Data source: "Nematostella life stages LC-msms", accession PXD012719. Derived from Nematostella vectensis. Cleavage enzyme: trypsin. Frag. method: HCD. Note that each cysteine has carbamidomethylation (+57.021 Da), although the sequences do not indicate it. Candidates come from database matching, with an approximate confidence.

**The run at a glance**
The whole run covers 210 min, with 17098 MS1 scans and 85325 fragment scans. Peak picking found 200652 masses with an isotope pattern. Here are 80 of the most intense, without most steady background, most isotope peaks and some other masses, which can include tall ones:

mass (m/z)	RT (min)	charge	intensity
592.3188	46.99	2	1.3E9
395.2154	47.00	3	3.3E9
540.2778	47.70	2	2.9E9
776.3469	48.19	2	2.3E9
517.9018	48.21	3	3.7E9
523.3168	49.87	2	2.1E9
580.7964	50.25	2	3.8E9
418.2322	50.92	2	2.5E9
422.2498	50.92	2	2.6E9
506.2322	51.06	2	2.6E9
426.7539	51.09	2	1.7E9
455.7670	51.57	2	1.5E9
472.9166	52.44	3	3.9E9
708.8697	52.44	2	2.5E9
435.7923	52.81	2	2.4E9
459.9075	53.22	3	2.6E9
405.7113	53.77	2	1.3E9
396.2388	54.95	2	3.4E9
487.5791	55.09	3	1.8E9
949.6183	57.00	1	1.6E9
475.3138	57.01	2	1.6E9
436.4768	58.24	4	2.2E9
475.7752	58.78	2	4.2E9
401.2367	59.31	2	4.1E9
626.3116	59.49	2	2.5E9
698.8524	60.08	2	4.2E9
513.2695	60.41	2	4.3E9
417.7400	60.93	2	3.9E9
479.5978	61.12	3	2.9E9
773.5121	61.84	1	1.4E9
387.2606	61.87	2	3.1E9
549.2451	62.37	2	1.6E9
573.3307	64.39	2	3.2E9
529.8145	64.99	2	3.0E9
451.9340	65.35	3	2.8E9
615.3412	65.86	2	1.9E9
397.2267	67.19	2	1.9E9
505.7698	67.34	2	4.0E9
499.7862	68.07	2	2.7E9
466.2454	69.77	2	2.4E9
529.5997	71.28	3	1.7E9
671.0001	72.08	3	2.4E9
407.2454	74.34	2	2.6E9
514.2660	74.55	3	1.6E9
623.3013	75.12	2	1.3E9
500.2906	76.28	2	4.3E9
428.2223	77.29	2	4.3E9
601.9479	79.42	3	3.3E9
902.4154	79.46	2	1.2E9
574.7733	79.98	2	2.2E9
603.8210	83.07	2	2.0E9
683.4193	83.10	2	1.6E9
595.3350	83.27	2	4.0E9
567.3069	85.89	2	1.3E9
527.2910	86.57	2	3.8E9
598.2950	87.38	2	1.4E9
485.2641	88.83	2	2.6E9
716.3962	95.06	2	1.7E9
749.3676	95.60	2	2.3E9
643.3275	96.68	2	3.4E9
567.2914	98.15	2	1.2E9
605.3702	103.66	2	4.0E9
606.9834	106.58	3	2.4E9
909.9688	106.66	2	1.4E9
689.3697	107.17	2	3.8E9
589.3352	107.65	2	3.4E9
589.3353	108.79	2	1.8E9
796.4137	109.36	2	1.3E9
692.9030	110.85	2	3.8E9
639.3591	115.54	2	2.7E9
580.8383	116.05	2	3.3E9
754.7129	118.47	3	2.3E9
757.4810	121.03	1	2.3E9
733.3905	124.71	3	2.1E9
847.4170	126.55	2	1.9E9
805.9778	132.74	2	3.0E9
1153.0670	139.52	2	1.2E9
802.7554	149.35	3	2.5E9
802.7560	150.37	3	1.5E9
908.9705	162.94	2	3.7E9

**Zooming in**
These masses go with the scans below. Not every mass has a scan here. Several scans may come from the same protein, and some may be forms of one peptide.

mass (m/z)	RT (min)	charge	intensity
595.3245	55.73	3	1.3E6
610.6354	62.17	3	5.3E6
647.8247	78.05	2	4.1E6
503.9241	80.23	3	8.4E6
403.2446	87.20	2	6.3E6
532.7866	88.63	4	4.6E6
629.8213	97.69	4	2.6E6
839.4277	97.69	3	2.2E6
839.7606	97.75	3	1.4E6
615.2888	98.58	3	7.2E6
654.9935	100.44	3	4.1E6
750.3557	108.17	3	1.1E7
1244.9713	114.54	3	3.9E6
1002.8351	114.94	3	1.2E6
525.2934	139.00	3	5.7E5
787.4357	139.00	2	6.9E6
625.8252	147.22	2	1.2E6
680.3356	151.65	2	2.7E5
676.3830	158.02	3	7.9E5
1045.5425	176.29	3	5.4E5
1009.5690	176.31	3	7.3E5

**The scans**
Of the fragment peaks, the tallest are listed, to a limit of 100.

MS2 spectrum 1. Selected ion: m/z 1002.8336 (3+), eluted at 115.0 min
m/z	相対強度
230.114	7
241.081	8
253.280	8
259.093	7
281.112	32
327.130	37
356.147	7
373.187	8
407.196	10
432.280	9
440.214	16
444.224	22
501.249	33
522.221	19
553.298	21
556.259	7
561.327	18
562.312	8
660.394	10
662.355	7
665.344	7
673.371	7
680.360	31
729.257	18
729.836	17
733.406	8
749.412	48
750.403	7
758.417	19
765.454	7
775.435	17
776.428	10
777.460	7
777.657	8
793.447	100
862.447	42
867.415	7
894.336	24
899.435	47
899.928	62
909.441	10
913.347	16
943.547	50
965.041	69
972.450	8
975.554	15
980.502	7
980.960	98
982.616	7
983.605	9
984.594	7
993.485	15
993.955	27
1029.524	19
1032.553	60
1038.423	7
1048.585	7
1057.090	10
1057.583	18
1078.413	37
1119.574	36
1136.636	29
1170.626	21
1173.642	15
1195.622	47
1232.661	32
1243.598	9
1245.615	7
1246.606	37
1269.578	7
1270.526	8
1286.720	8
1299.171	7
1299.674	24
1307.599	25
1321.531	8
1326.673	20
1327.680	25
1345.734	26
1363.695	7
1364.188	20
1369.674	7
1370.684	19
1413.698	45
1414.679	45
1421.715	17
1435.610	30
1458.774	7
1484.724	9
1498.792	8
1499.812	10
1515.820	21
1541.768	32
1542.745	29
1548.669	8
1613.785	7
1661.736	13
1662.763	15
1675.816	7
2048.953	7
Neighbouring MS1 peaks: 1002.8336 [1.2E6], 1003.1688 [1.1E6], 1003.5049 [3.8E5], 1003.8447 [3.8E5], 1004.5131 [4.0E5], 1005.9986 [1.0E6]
Peak labels: 281.112 y2 +DF, 894.336 y7, 1078.413 y9 +PS, 1321.531 y11 +SR, 1435.610 y12 +N, 1548.669 y13 +L, 1661.736 y14 +I, 680.360 b6, 793.447 b7 +I, 1119.574 b10 +PND, 1232.661 b11 +I, 1345.734 b12 +I, 673.371 b12++, 965.041 b17++, 1057.090 b19++ +PS, 1299.171 b23++, 1363.695 b24++ +E, 993.485 y17-NH3++, 662.355 b6-H2O, 775.435 b7-H2O, 776.428 b7-NH3, 777.460 b14-H2O++, 1048.585 b19-NH3++, 765.454 a7, 327.130 internal PND, 356.147 internal PEE, 440.214 internal IPND, 553.298 internal PNDII, 729.257 internal PEEEED, 1057.583 b19++ isotope, 1364.188 b24++ isotope
Proposed peptides:
1. KYSTSIIPNDIIILNSRPSPEEEEDF [good]
From: Single-stranded DNA-binding protein, mitochondrial (NEMVEDRAFT_v1g211253, A7SEZ5)

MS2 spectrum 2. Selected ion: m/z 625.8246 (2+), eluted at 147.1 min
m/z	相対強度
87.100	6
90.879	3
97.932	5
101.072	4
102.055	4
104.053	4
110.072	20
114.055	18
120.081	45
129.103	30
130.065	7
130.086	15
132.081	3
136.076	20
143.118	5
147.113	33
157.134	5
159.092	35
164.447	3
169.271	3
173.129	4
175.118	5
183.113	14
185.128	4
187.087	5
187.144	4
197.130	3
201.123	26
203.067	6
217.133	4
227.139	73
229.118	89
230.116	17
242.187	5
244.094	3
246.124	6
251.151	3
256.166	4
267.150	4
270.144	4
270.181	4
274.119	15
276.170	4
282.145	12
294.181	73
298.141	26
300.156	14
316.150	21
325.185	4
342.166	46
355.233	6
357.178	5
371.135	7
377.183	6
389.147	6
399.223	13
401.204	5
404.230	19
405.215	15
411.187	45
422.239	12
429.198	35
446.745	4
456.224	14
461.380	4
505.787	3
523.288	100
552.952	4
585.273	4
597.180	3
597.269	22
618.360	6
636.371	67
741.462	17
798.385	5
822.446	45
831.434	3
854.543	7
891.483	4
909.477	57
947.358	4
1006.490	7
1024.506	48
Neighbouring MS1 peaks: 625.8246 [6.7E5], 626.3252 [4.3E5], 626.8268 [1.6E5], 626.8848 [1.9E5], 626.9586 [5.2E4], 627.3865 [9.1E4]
Peak labels: no ion series assigned
Proposed peptides: unidentified

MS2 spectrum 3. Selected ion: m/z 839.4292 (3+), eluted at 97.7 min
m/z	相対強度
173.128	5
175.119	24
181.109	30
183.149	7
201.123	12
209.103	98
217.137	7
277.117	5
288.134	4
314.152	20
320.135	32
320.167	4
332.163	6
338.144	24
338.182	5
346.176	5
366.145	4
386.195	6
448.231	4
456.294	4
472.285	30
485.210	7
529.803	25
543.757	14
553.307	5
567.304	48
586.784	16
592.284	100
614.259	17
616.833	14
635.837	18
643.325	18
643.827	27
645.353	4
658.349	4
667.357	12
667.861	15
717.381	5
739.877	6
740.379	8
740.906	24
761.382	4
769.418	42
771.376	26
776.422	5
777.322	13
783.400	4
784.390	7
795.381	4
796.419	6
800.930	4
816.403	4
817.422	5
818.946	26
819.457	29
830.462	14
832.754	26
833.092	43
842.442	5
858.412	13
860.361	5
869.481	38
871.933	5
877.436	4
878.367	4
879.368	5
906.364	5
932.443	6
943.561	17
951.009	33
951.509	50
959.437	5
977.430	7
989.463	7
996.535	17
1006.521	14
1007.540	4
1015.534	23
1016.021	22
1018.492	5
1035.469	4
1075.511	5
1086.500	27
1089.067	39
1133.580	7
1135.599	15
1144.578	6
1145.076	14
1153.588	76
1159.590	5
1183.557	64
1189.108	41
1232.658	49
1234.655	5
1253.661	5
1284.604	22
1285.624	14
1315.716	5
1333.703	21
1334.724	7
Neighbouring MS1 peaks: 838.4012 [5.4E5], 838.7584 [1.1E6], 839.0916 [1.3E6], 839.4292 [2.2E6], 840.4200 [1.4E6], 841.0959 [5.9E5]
Peak labels: 175.119 y1 +R, 448.231 y3 +CL, 771.376 y6 +PPE, 386.195 y6++, 858.412 y7 +S, 989.463 y8 +M, 1086.500 y9 +P, 543.757 y9++, 1183.557 y10 +P, 592.284 y10++, 1284.604 y11 +T, 817.422 y14++ +LHV, 201.123 b2 +LS, 996.535 b8, 1133.580 b9 +H, 567.304 b9++, 1232.658 b10 +V, 616.833 b10++, 1333.703 b11 +T, 667.357 b11++, 346.176 b3-H2O, 1315.716 b11-H2O, 658.349 b11-H2O++, 173.128 a2, 338.182 internal HVT, 667.861 b11++ isotope
Proposed peptides:
1. LSYKYDLLHVTPPMSPPECLR [firm]
From: Sulfide:quinone oxidoreductase, mitochondrial (NEMVEDRAFT_v1g157740, A7REX4)

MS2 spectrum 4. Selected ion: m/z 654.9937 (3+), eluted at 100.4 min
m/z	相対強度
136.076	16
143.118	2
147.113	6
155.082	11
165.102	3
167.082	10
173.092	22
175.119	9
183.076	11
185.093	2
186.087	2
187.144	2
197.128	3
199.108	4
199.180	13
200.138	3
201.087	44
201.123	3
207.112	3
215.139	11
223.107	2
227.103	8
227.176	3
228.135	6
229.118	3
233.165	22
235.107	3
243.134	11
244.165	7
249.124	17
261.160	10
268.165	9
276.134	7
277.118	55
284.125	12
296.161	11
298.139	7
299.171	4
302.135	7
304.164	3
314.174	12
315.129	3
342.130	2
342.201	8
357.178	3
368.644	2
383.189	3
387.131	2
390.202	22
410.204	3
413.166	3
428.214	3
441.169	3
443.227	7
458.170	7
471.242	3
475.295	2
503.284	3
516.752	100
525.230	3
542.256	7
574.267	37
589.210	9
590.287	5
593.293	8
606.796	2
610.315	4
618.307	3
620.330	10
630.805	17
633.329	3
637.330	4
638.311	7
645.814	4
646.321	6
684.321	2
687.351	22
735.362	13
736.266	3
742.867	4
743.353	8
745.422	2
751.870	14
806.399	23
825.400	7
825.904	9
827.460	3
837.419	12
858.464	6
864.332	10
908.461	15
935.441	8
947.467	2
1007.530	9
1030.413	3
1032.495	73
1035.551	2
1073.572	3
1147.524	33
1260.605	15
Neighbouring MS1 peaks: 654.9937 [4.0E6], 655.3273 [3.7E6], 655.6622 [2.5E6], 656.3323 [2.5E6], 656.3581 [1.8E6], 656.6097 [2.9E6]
Peak labels: 175.119 y1 +R, 304.164 y2 +E, 620.330 y5 +TSK, 735.362 y6 +D, 806.399 y7 +A, 935.441 y8 +E, 1032.495 y9 +P, 516.752 y9++, 1147.524 y10 +D, 574.267 y10++, 1260.605 y11 +I, 630.805 y11++, 687.351 y12++ +I, 751.870 y13++ +E, 825.400 y14++ +F, 201.087 b2 +EA, 314.174 b3 +I, 590.287 b5 +FE, 742.867 y13-H2O++, 743.353 y13-NH3++, 908.461 y16-H2O++, 183.076 b2-H2O, 296.161 b3-H2O, 443.227 b4-H2O, 173.092 a2, 199.108 internal PE-CO, 199.180 internal II-CO, 201.123 internal ID-CO, 215.139 internal EI-CO, 227.103 internal PE, 227.176 internal II, 229.118 internal ID, 233.165 internal IF-CO, 243.134 internal EI, 249.124 internal FE-CO, 261.160 internal IF, 277.118 internal FE, 298.139 internal PEA, 342.130 internal DPE, 342.201 internal IID, 390.202 internal IFE, 413.166 internal DPEA, 471.242 internal EIID, 503.284 internal IFEI, 825.904 y14++ isotope
Proposed peptides:
1. EAIFEIIDPEADTSKER [firm]
From: Sulfide:quinone oxidoreductase, mitochondrial (NEMVEDRAFT_v1g157740, A7REX4)

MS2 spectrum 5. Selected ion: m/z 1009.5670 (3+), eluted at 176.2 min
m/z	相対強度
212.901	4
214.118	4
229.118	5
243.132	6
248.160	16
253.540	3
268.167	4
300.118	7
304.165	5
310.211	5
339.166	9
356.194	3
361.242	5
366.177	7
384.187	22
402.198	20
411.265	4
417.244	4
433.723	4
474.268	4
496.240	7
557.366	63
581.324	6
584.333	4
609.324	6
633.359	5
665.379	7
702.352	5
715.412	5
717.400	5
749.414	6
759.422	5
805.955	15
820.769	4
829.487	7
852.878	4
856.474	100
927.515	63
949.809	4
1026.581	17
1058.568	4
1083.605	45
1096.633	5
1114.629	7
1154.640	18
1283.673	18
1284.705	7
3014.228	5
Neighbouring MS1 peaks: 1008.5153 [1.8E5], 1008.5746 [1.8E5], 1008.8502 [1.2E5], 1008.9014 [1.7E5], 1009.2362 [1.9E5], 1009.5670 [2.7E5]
Peak labels: no ion series assigned
Proposed peptides: unassigned

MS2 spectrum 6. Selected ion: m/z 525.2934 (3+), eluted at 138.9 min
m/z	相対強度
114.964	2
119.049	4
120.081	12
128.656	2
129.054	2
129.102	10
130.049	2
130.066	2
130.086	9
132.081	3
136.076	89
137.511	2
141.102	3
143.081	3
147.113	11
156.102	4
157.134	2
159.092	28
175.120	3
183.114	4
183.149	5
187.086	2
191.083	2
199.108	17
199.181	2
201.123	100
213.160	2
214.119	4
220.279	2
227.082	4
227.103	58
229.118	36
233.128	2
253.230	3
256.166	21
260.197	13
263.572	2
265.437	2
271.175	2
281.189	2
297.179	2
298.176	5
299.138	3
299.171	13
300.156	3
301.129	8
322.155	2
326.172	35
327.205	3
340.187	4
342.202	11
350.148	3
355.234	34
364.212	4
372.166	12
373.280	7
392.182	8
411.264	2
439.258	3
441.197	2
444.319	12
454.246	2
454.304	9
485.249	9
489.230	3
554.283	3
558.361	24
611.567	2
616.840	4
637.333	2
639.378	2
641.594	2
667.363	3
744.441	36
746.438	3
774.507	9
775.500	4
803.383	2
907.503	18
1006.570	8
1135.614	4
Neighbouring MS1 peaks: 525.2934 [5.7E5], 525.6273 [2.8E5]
Peak labels: 147.113 y1 +K, 260.197 y2 +I, 373.280 y3 +L, 444.319 y4 +A, 558.361 y5 +N, 744.441 y6 +W, 907.503 y7 +Y, 1006.570 y8 +V, 1135.614 y9 +E, 616.840 y10++ +P, 229.118 b2 +DI, 342.202 b3 +L, 439.258 b4 +P, 667.363 b6 +EV, 129.102 y1-H2O, 130.086 y1-NH3, 364.212 y6-NH3++, 201.123 a2, 199.108 internal PE-CO, 227.103 internal PE, 299.171 internal NAL, 301.129 internal WN, 322.155 internal YW-CO, 326.172 internal PEV, 340.187 internal LPE, 350.148 internal YW, 372.166 internal WNA, 392.182 internal EVY, 485.249 internal WNAL, 489.230 internal PEVY, 136.076 immonium Y, 159.092 immonium W
Proposed peptides:
1. DILPEVYWNALIK [firm]
From: Sulfide:quinone oxidoreductase, mitochondrial (NEMVEDRAFT_v1g157740, A7REX4)

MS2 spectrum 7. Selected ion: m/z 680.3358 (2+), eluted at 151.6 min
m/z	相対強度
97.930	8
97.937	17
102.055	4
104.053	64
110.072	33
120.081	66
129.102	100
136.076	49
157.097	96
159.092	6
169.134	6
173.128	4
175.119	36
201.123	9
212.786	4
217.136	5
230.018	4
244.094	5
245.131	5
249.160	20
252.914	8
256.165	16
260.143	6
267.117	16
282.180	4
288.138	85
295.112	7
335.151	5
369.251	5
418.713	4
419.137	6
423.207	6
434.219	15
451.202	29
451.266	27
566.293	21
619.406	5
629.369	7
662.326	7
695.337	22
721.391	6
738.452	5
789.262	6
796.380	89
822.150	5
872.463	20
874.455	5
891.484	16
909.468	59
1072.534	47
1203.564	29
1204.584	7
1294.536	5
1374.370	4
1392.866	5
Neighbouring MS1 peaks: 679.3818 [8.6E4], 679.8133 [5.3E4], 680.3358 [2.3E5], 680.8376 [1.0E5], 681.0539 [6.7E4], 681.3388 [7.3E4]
Peak labels: 175.119 y1 +R, 451.266 y3 +YL, 566.293 y4 +D, 695.337 y5 +E, 796.380 y6 +T, 909.468 y7 +I, 1072.534 y8 +Y, 1203.564 y9 +M, 157.097 b1 +(carb)-I, 288.138 b2 +M, 451.202 b3 +Y, 129.102 a1, 260.143 a2, 423.207 a3, 267.117 internal MY-CO, 295.112 internal MY, 102.055 immonium E, 104.053 immonium M, 136.076 immonium Y
Proposed peptides:
1. (carb)-IMYITEDYLR [good]
From: Sulfide:quinone oxidoreductase, mitochondrial (NEMVEDRAFT_v1g157740, A7REX4)

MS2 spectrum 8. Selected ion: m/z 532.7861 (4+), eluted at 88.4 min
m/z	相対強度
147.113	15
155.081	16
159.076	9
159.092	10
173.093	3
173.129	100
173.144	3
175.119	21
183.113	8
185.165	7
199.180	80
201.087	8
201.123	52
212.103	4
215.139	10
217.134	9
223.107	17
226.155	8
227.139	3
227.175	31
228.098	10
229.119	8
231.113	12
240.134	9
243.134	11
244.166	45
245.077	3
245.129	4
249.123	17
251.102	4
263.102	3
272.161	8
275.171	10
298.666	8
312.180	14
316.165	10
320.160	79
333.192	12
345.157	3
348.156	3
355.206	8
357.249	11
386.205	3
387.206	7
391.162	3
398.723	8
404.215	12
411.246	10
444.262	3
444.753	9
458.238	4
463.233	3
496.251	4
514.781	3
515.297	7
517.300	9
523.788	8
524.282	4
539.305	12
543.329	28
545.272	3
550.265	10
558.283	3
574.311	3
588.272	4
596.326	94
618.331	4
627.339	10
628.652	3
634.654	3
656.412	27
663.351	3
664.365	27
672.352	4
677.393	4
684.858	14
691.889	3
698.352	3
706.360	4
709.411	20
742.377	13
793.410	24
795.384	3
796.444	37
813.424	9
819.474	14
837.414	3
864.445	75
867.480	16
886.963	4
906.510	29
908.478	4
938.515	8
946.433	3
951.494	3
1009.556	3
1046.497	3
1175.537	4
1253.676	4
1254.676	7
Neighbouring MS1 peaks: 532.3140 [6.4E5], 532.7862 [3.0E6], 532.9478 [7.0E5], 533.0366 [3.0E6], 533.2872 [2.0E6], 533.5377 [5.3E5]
Peak labels: 175.119 y1 +R, 312.180 y2 +H, 411.246 y3 +V, 539.305 y4 +Q, 596.326 y5 +G, 298.666 y5++, 709.411 y6 +I, 355.206 y6++, 796.444 y7 +S, 398.723 y7++, 867.480 y8 +A, 938.515 y9 +A, 1009.556 y10 +A, 1253.676 y12 +PF, 627.339 y12++, 813.424 y15++ +DEK, 886.963 y16++ +F, 634.654 y17+++ +E, 672.352 y18+++ +L, 227.175 b2 +LL, 618.331 y12-H2O++, 199.180 a2, 272.161 internal ASI, 316.165 internal PFA, 386.205 internal SIGQ, 387.206 internal PFAA, 444.262 internal KPFA, 458.238 internal PFAAA, 545.272 internal PFAAAS
Proposed peptides:
1. LLEFDEKPFAAASIGQVHR [firm]
From: ABC1 atypical kinase-like domain-containing protein (NEMVEDRAFT_v1g110027, A7S9I4)

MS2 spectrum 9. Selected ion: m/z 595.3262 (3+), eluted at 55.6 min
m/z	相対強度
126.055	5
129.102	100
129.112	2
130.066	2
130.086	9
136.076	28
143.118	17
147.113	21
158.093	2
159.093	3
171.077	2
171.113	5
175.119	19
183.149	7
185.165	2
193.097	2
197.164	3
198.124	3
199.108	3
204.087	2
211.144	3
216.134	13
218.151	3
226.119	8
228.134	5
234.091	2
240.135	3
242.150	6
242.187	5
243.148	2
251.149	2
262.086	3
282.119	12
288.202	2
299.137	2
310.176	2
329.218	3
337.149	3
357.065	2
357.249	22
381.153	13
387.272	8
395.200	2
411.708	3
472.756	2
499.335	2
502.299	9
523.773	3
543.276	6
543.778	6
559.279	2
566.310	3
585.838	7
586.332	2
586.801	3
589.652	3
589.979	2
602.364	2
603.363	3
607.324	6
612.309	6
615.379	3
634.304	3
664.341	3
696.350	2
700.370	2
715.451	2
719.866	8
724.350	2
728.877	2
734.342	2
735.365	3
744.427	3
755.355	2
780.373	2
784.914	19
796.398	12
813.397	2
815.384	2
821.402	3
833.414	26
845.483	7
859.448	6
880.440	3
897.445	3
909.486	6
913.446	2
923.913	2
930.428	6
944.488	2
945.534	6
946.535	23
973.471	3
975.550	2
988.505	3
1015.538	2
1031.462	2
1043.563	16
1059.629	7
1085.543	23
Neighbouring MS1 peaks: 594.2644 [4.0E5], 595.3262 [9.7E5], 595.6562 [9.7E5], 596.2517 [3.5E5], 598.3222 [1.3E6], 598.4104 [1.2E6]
Peak labels: 175.119 y1 +R, 288.202 y2 +L, 387.272 y3 +V, 502.299 y4 +D, 615.379 y5 +I, 744.427 y6 +E, 859.448 y7 +D, 988.505 y8 +E, 1085.543 y9 +P, 543.276 y9++, 607.324 y10++ +K, 664.341 y11++ +N, 784.914 y13++ +LQ, 566.310 y14+++ +K, 216.134 b2 +SK, 329.218 b3 +L, 158.093 y1-NH3, 719.866 y12-NH3++, 198.124 b2-H2O, 199.108 b2-NH3, 589.652 parent-NH3+++, 129.112 immonium R, 543.778 y9++ isotope
Proposed peptides:
1. SKLQNKPEDEIDVLR [good]
From: Eukaryotic translation initiation factor 3 subunit L (v1g169424, A7SDW5)

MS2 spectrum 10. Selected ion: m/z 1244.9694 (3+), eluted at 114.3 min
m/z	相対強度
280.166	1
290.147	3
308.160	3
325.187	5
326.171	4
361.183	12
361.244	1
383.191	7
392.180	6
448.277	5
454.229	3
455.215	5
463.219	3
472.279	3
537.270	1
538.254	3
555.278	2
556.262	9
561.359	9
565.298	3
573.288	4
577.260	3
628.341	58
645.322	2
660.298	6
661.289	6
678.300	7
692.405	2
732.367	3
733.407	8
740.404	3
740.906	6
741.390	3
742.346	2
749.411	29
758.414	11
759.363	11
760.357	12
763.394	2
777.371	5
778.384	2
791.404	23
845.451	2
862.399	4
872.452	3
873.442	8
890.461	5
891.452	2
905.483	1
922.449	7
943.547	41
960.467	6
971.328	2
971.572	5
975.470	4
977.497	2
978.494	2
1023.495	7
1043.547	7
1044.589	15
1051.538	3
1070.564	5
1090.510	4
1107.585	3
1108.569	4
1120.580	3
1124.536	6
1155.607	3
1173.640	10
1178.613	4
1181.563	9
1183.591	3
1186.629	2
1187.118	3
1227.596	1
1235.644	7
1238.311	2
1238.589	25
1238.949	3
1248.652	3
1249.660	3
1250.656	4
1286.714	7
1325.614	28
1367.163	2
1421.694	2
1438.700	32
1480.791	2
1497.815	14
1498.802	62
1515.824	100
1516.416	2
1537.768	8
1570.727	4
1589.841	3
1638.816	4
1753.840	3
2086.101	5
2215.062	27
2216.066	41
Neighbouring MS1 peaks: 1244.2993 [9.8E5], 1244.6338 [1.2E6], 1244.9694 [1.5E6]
Peak labels: no ion series assigned
Proposed peptides: unknown

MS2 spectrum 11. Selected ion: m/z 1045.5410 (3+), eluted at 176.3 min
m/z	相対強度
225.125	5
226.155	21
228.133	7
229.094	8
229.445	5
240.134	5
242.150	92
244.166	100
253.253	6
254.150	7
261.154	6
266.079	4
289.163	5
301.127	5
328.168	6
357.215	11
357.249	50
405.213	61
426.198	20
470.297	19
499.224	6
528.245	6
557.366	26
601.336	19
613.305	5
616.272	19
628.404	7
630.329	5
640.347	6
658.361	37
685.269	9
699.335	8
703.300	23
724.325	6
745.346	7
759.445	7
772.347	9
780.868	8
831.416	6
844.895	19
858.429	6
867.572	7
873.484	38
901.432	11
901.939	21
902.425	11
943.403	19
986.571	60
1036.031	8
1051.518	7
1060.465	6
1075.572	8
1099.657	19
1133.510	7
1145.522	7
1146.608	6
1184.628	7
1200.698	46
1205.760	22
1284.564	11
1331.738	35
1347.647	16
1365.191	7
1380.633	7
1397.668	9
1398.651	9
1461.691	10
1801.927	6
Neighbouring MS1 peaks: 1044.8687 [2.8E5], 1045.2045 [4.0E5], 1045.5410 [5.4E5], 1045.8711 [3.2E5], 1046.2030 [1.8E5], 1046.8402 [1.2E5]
Peak labels: 244.166 y2 +PK, 357.249 y3 +L, 557.366 y5 +SL, 628.404 y6 +A, 759.445 y7 +M, 873.484 y8 +N, 986.571 y9 +L, 1099.657 y10 +I, 1200.698 y11 +T, 1331.738 y12 +M, 242.150 b2 +IQ, 405.213 b3 +Y, 658.361 b6 +PGV, 226.155 y2-H2O, 225.125 b2-NH3, 640.347 b6-H2O, 228.133 internal IN, 229.094 internal NN, 254.150 internal PGV, 426.198 internal PGVGD
Proposed peptides:
1. IQYPGVGDSIDSDINNLMTILNMASLLPK isolated at M+2 [good]
From: ABC1 atypical kinase-like domain-containing protein (NEMVEDRAFT_v1g110027, A7S9I4)

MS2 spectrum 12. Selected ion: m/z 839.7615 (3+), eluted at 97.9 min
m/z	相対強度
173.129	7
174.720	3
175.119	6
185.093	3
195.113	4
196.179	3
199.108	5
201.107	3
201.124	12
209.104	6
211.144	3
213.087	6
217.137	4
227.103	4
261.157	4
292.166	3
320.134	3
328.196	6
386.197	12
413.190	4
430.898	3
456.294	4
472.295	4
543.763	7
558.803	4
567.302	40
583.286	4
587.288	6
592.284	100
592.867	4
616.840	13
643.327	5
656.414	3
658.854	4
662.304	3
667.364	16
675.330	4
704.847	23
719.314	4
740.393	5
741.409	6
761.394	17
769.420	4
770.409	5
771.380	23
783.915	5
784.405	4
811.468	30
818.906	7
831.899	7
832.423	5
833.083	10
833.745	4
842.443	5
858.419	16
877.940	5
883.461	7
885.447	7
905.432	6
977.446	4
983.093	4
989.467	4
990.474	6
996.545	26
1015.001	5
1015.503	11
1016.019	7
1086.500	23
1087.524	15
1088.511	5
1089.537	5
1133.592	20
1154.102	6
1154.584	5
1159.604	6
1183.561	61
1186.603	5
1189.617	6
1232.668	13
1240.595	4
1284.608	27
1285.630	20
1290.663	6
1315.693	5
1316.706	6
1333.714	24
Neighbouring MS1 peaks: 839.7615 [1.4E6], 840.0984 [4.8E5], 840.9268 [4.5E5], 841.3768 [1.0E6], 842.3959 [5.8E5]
Peak labels: 175.119 y1 +R, 771.380 y6, 386.197 y6++, 858.419 y7 +S, 989.467 y8 +M, 1086.500 y9 +P, 543.763 y9++, 1183.561 y10 +P, 592.284 y10++, 1284.608 y11 +T, 201.124 b2 +LS, 883.461 b7, 996.545 b8 +L, 1133.592 b9 +H, 567.302 b9++, 1232.668 b10 +V, 616.840 b10++, 1333.714 b11 +T, 667.364 b11++, 583.286 y10-H2O++, 1315.693 b11-H2O, 1316.706 b11-NH3, 658.854 b11-NH3++, 173.129 a2, 833.745 parent-NH3+++, 185.093 internal SP, 195.113 internal PP, 199.108 internal TP, 227.103 internal PE, 292.166 internal YK, 990.474 y8 isotope
Proposed peptides:
1. LSYKYDLLHVTPPMSPPECLR isolated at M+1 [firm]
From: Sulfide:quinone oxidoreductase, mitochondrial (NEMVEDRAFT_v1g157740, A7REX4)

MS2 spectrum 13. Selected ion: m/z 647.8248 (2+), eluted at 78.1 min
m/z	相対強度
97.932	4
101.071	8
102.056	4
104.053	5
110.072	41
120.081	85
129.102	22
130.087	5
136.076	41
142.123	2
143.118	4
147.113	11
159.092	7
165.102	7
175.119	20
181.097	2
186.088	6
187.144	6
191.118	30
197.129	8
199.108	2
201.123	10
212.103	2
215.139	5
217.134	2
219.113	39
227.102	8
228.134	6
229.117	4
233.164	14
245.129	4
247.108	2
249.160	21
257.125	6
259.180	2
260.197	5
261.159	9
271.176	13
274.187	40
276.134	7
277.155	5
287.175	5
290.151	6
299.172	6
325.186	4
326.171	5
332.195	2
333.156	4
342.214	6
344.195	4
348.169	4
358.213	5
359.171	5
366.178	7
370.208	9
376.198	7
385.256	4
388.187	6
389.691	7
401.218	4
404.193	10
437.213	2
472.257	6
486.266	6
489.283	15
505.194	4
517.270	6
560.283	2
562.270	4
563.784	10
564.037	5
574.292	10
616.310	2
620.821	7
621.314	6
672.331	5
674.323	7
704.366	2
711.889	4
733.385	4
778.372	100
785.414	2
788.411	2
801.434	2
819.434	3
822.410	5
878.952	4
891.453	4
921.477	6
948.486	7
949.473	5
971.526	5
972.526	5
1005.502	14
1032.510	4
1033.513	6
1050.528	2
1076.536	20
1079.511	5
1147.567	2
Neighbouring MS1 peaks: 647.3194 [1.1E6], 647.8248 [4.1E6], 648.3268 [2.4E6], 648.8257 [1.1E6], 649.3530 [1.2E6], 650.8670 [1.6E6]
Peak labels: no ion series assigned
Proposed peptides: no confident match

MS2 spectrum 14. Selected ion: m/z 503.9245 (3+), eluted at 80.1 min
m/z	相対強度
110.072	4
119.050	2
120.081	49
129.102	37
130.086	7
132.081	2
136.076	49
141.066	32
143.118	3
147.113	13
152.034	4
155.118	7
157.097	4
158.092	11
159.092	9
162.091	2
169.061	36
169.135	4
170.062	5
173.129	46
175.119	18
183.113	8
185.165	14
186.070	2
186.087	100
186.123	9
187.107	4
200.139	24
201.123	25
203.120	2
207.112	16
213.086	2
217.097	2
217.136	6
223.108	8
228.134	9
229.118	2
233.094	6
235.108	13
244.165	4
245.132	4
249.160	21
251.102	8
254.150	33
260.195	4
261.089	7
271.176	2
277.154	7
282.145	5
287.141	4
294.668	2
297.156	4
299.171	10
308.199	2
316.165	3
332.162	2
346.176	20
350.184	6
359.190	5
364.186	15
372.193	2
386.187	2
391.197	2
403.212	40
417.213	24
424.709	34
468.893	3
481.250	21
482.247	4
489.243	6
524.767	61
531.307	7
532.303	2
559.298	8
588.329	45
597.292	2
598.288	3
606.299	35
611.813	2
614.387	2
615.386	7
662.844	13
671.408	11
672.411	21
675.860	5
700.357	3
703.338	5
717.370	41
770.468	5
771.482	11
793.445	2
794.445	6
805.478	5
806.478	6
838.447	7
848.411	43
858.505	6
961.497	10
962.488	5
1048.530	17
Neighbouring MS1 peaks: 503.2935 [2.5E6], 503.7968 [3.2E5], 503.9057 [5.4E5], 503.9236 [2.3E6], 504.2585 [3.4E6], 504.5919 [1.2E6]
Peak labels: 175.119 y1 +R, 403.212 y3 +PM, 531.307 y4 +K, 588.329 y5 +G, 294.668 y5++, 717.370 y6 +E, 359.190 y6++, 848.411 y7 +M, 424.709 y7++, 961.497 y8 +L, 481.250 y8++, 1048.530 y9 +S, 524.767 y9++, 606.299 y10++ +Y, 662.844 y11++ +L, 186.087 b2 +AN, 299.171 b3 +L, 386.187 y3-NH3, 350.184 y6-H2O++, 597.292 y10-H2O++, 169.061 b2-NH3, 282.145 b3-NH3, 158.092 a2, 271.176 a3, 173.129 internal SL-CO, 183.113 internal SL-H2O, 186.123 internal GK, 200.139 internal NL-CO, 201.123 internal SL, 217.136 internal LM-CO, 223.108 internal YS-CO, 228.134 internal NL, 233.094 internal ME-CO, 245.132 internal LM, 249.160 internal LY-CO, 251.102 internal YS, 261.089 internal ME, 277.154 internal LY, 332.162 internal SLM, 346.176 internal LYS-H2O, 364.186 internal LYS, 391.197 internal NLY, 136.076 immonium Y
Proposed peptides:
1. ANLYSLMEGKPMR [firm]
From: Sulfide:quinone oxidoreductase, mitochondrial (NEMVEDRAFT_v1g157740, A7REX4)

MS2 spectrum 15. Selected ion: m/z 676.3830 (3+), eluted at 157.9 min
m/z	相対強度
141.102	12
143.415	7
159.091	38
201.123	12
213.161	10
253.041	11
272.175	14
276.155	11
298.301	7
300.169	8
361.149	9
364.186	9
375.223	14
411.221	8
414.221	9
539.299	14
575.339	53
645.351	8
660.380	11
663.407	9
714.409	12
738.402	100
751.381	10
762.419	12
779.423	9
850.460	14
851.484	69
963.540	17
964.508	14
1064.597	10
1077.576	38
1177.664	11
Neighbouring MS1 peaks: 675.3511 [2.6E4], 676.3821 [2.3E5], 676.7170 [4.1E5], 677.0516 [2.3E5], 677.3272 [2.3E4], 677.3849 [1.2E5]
Peak labels: 276.155 y2 +EK, 375.223 y3 +V, 575.339 y5 +SL, 738.402 y6 +Y, 851.484 y7 +L, 1064.597 y9 +NV, 1177.664 y10 +L, 300.169 b2 +IW, 414.221 b3 +N, 751.381 b6 +IHS, 850.460 b7 +V, 963.540 b8 +L, 1077.576 b9 +N, 539.299 b9++, 272.175 a2, 201.123 internal SL, 213.161 internal VL, 364.186 internal LYS, 159.091 immonium W
Proposed peptides:
1. IWNIHSVLNVLYSLVEK [firm]
From: Eukaryotic translation initiation factor 3 subunit L (v1g169424, A7SDW5)

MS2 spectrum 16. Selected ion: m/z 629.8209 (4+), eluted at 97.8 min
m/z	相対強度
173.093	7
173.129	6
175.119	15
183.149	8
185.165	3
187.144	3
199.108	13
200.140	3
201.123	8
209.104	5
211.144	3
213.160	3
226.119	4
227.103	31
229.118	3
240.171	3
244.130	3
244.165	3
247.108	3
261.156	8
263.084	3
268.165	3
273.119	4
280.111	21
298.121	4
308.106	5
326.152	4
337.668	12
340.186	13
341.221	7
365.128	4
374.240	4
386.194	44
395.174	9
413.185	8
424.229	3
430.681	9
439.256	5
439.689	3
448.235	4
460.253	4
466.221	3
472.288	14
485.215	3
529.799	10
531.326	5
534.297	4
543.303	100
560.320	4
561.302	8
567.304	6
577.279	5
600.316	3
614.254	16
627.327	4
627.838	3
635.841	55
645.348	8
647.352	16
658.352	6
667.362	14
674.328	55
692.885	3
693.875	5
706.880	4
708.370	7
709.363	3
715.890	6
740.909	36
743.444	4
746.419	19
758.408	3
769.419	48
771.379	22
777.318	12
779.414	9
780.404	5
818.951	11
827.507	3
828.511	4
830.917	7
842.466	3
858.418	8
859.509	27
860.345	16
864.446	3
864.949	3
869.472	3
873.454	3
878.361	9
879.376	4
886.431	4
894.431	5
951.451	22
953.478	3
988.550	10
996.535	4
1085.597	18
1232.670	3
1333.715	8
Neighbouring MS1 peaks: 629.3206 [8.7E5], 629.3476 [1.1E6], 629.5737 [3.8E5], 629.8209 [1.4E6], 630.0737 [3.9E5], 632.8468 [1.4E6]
The same neutral mass as scan 3, in a different charge state and at about the same time. The peaks in common include that scan's b10, b11, b11++, y1, y3, y6, y6++ and y7.
Peak labels: 175.119 y1 +R, 448.235 y3 +CL, 577.279 y4 +E, 674.328 y5 +P, 337.668 y5++, 771.379 y6 +P, 386.194 y6++, 858.418 y7 +S, 201.123 b2 +LS, 996.535 b8, 567.304 b9++ +H, 1232.670 b10 +V, 1333.715 b11 +T, 667.362 b11++, 715.890 b12++ +P, 873.454 b15++ +PMS, 658.352 b11-H2O++, 706.880 b12-H2O++, 864.446 b15-H2O++, 864.949 b15-NH3++, 173.129 a2, 326.152 internal PPM, 413.185 internal PPMS
Proposed peptides:
1. LSYKYDLLHVTPPMSPPECLR [firm]
From: Sulfide:quinone oxidoreductase, mitochondrial (NEMVEDRAFT_v1g157740, A7REX4)

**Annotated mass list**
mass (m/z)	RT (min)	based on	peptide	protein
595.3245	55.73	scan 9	SKLQNKPEDEIDVLR	v1g169424
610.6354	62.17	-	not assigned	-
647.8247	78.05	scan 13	not assigned	-
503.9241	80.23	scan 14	ANLYSLMEGKPMR	Sulfide:quinone oxidoreductase, mitochondrial (A7REX4)
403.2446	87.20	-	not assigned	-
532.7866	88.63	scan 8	LLEFDEKPFAAASIGQVHR	ABC1 atypical kinase-like domain-containing protein (A7S9I4)
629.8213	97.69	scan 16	LSYKYDLLHVTPPMSPPECLR	Sulfide:quinone oxidoreductase, mitochondrial (A7REX4)
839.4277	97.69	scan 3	LSYKYDLLHVTPPMSPPECLR	Sulfide:quinone oxidoreductase, mitochondrial (A7REX4)
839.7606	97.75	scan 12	LSYKYDLLHVTPPMSPPECLR isolated at M+1	Sulfide:quinone oxidoreductase, mitochondrial (A7REX4)
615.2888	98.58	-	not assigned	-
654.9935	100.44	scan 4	EAIFEIIDPEADTSKER	Sulfide:quinone oxidoreductase, mitochondrial (A7REX4)
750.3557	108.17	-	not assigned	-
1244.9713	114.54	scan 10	not assigned	-
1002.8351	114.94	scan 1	KYSTSIIPNDIIILNSRPSPEEEEDF	Single-stranded DNA-binding protein, mitochondrial (A7SEZ5)
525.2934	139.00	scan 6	DILPEVYWNALIK	Sulfide:quinone oxidoreductase, mitochondrial (A7REX4)
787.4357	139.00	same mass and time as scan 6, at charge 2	DILPEVYWNALIK	Sulfide:quinone oxidoreductase, mitochondrial (A7REX4)
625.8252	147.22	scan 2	not assigned	-
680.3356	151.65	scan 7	(carb)-IMYITEDYLR	Sulfide:quinone oxidoreductase, mitochondrial (A7REX4)
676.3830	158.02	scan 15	IWNIHSVLNVLYSLVEK	v1g169424
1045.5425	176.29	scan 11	IQYPGVGDSIDSDINNLMTILNMASLLPK isolated at M+2	ABC1 atypical kinase-like domain-containing protein (A7S9I4)
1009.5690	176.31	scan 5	not assigned	-

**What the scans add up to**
- Scans 3, 4, 6, 7, 12, 14 and 16: 5 peptides of Sulfide:quinone oxidoreductase, mitochondrial (NEMVEDRAFT_v1g157740, A7REX4). These scans cover residues 193-202, 258-274, 277-297, 350-362 and 412-424 of its 443 residues.
- Scans 8 and 11: 2 peptides of ABC1 atypical kinase-like domain-containing protein (NEMVEDRAFT_v1g110027, A7S9I4). These scans cover residues 132-150 and 163-191 of its 446 residues.
- Scans 9 and 15: 2 peptides of Eukaryotic translation initiation factor 3 subunit L (v1g169424, A7SDW5). These scans cover residues 167-181 and 186-202 of its 525 residues.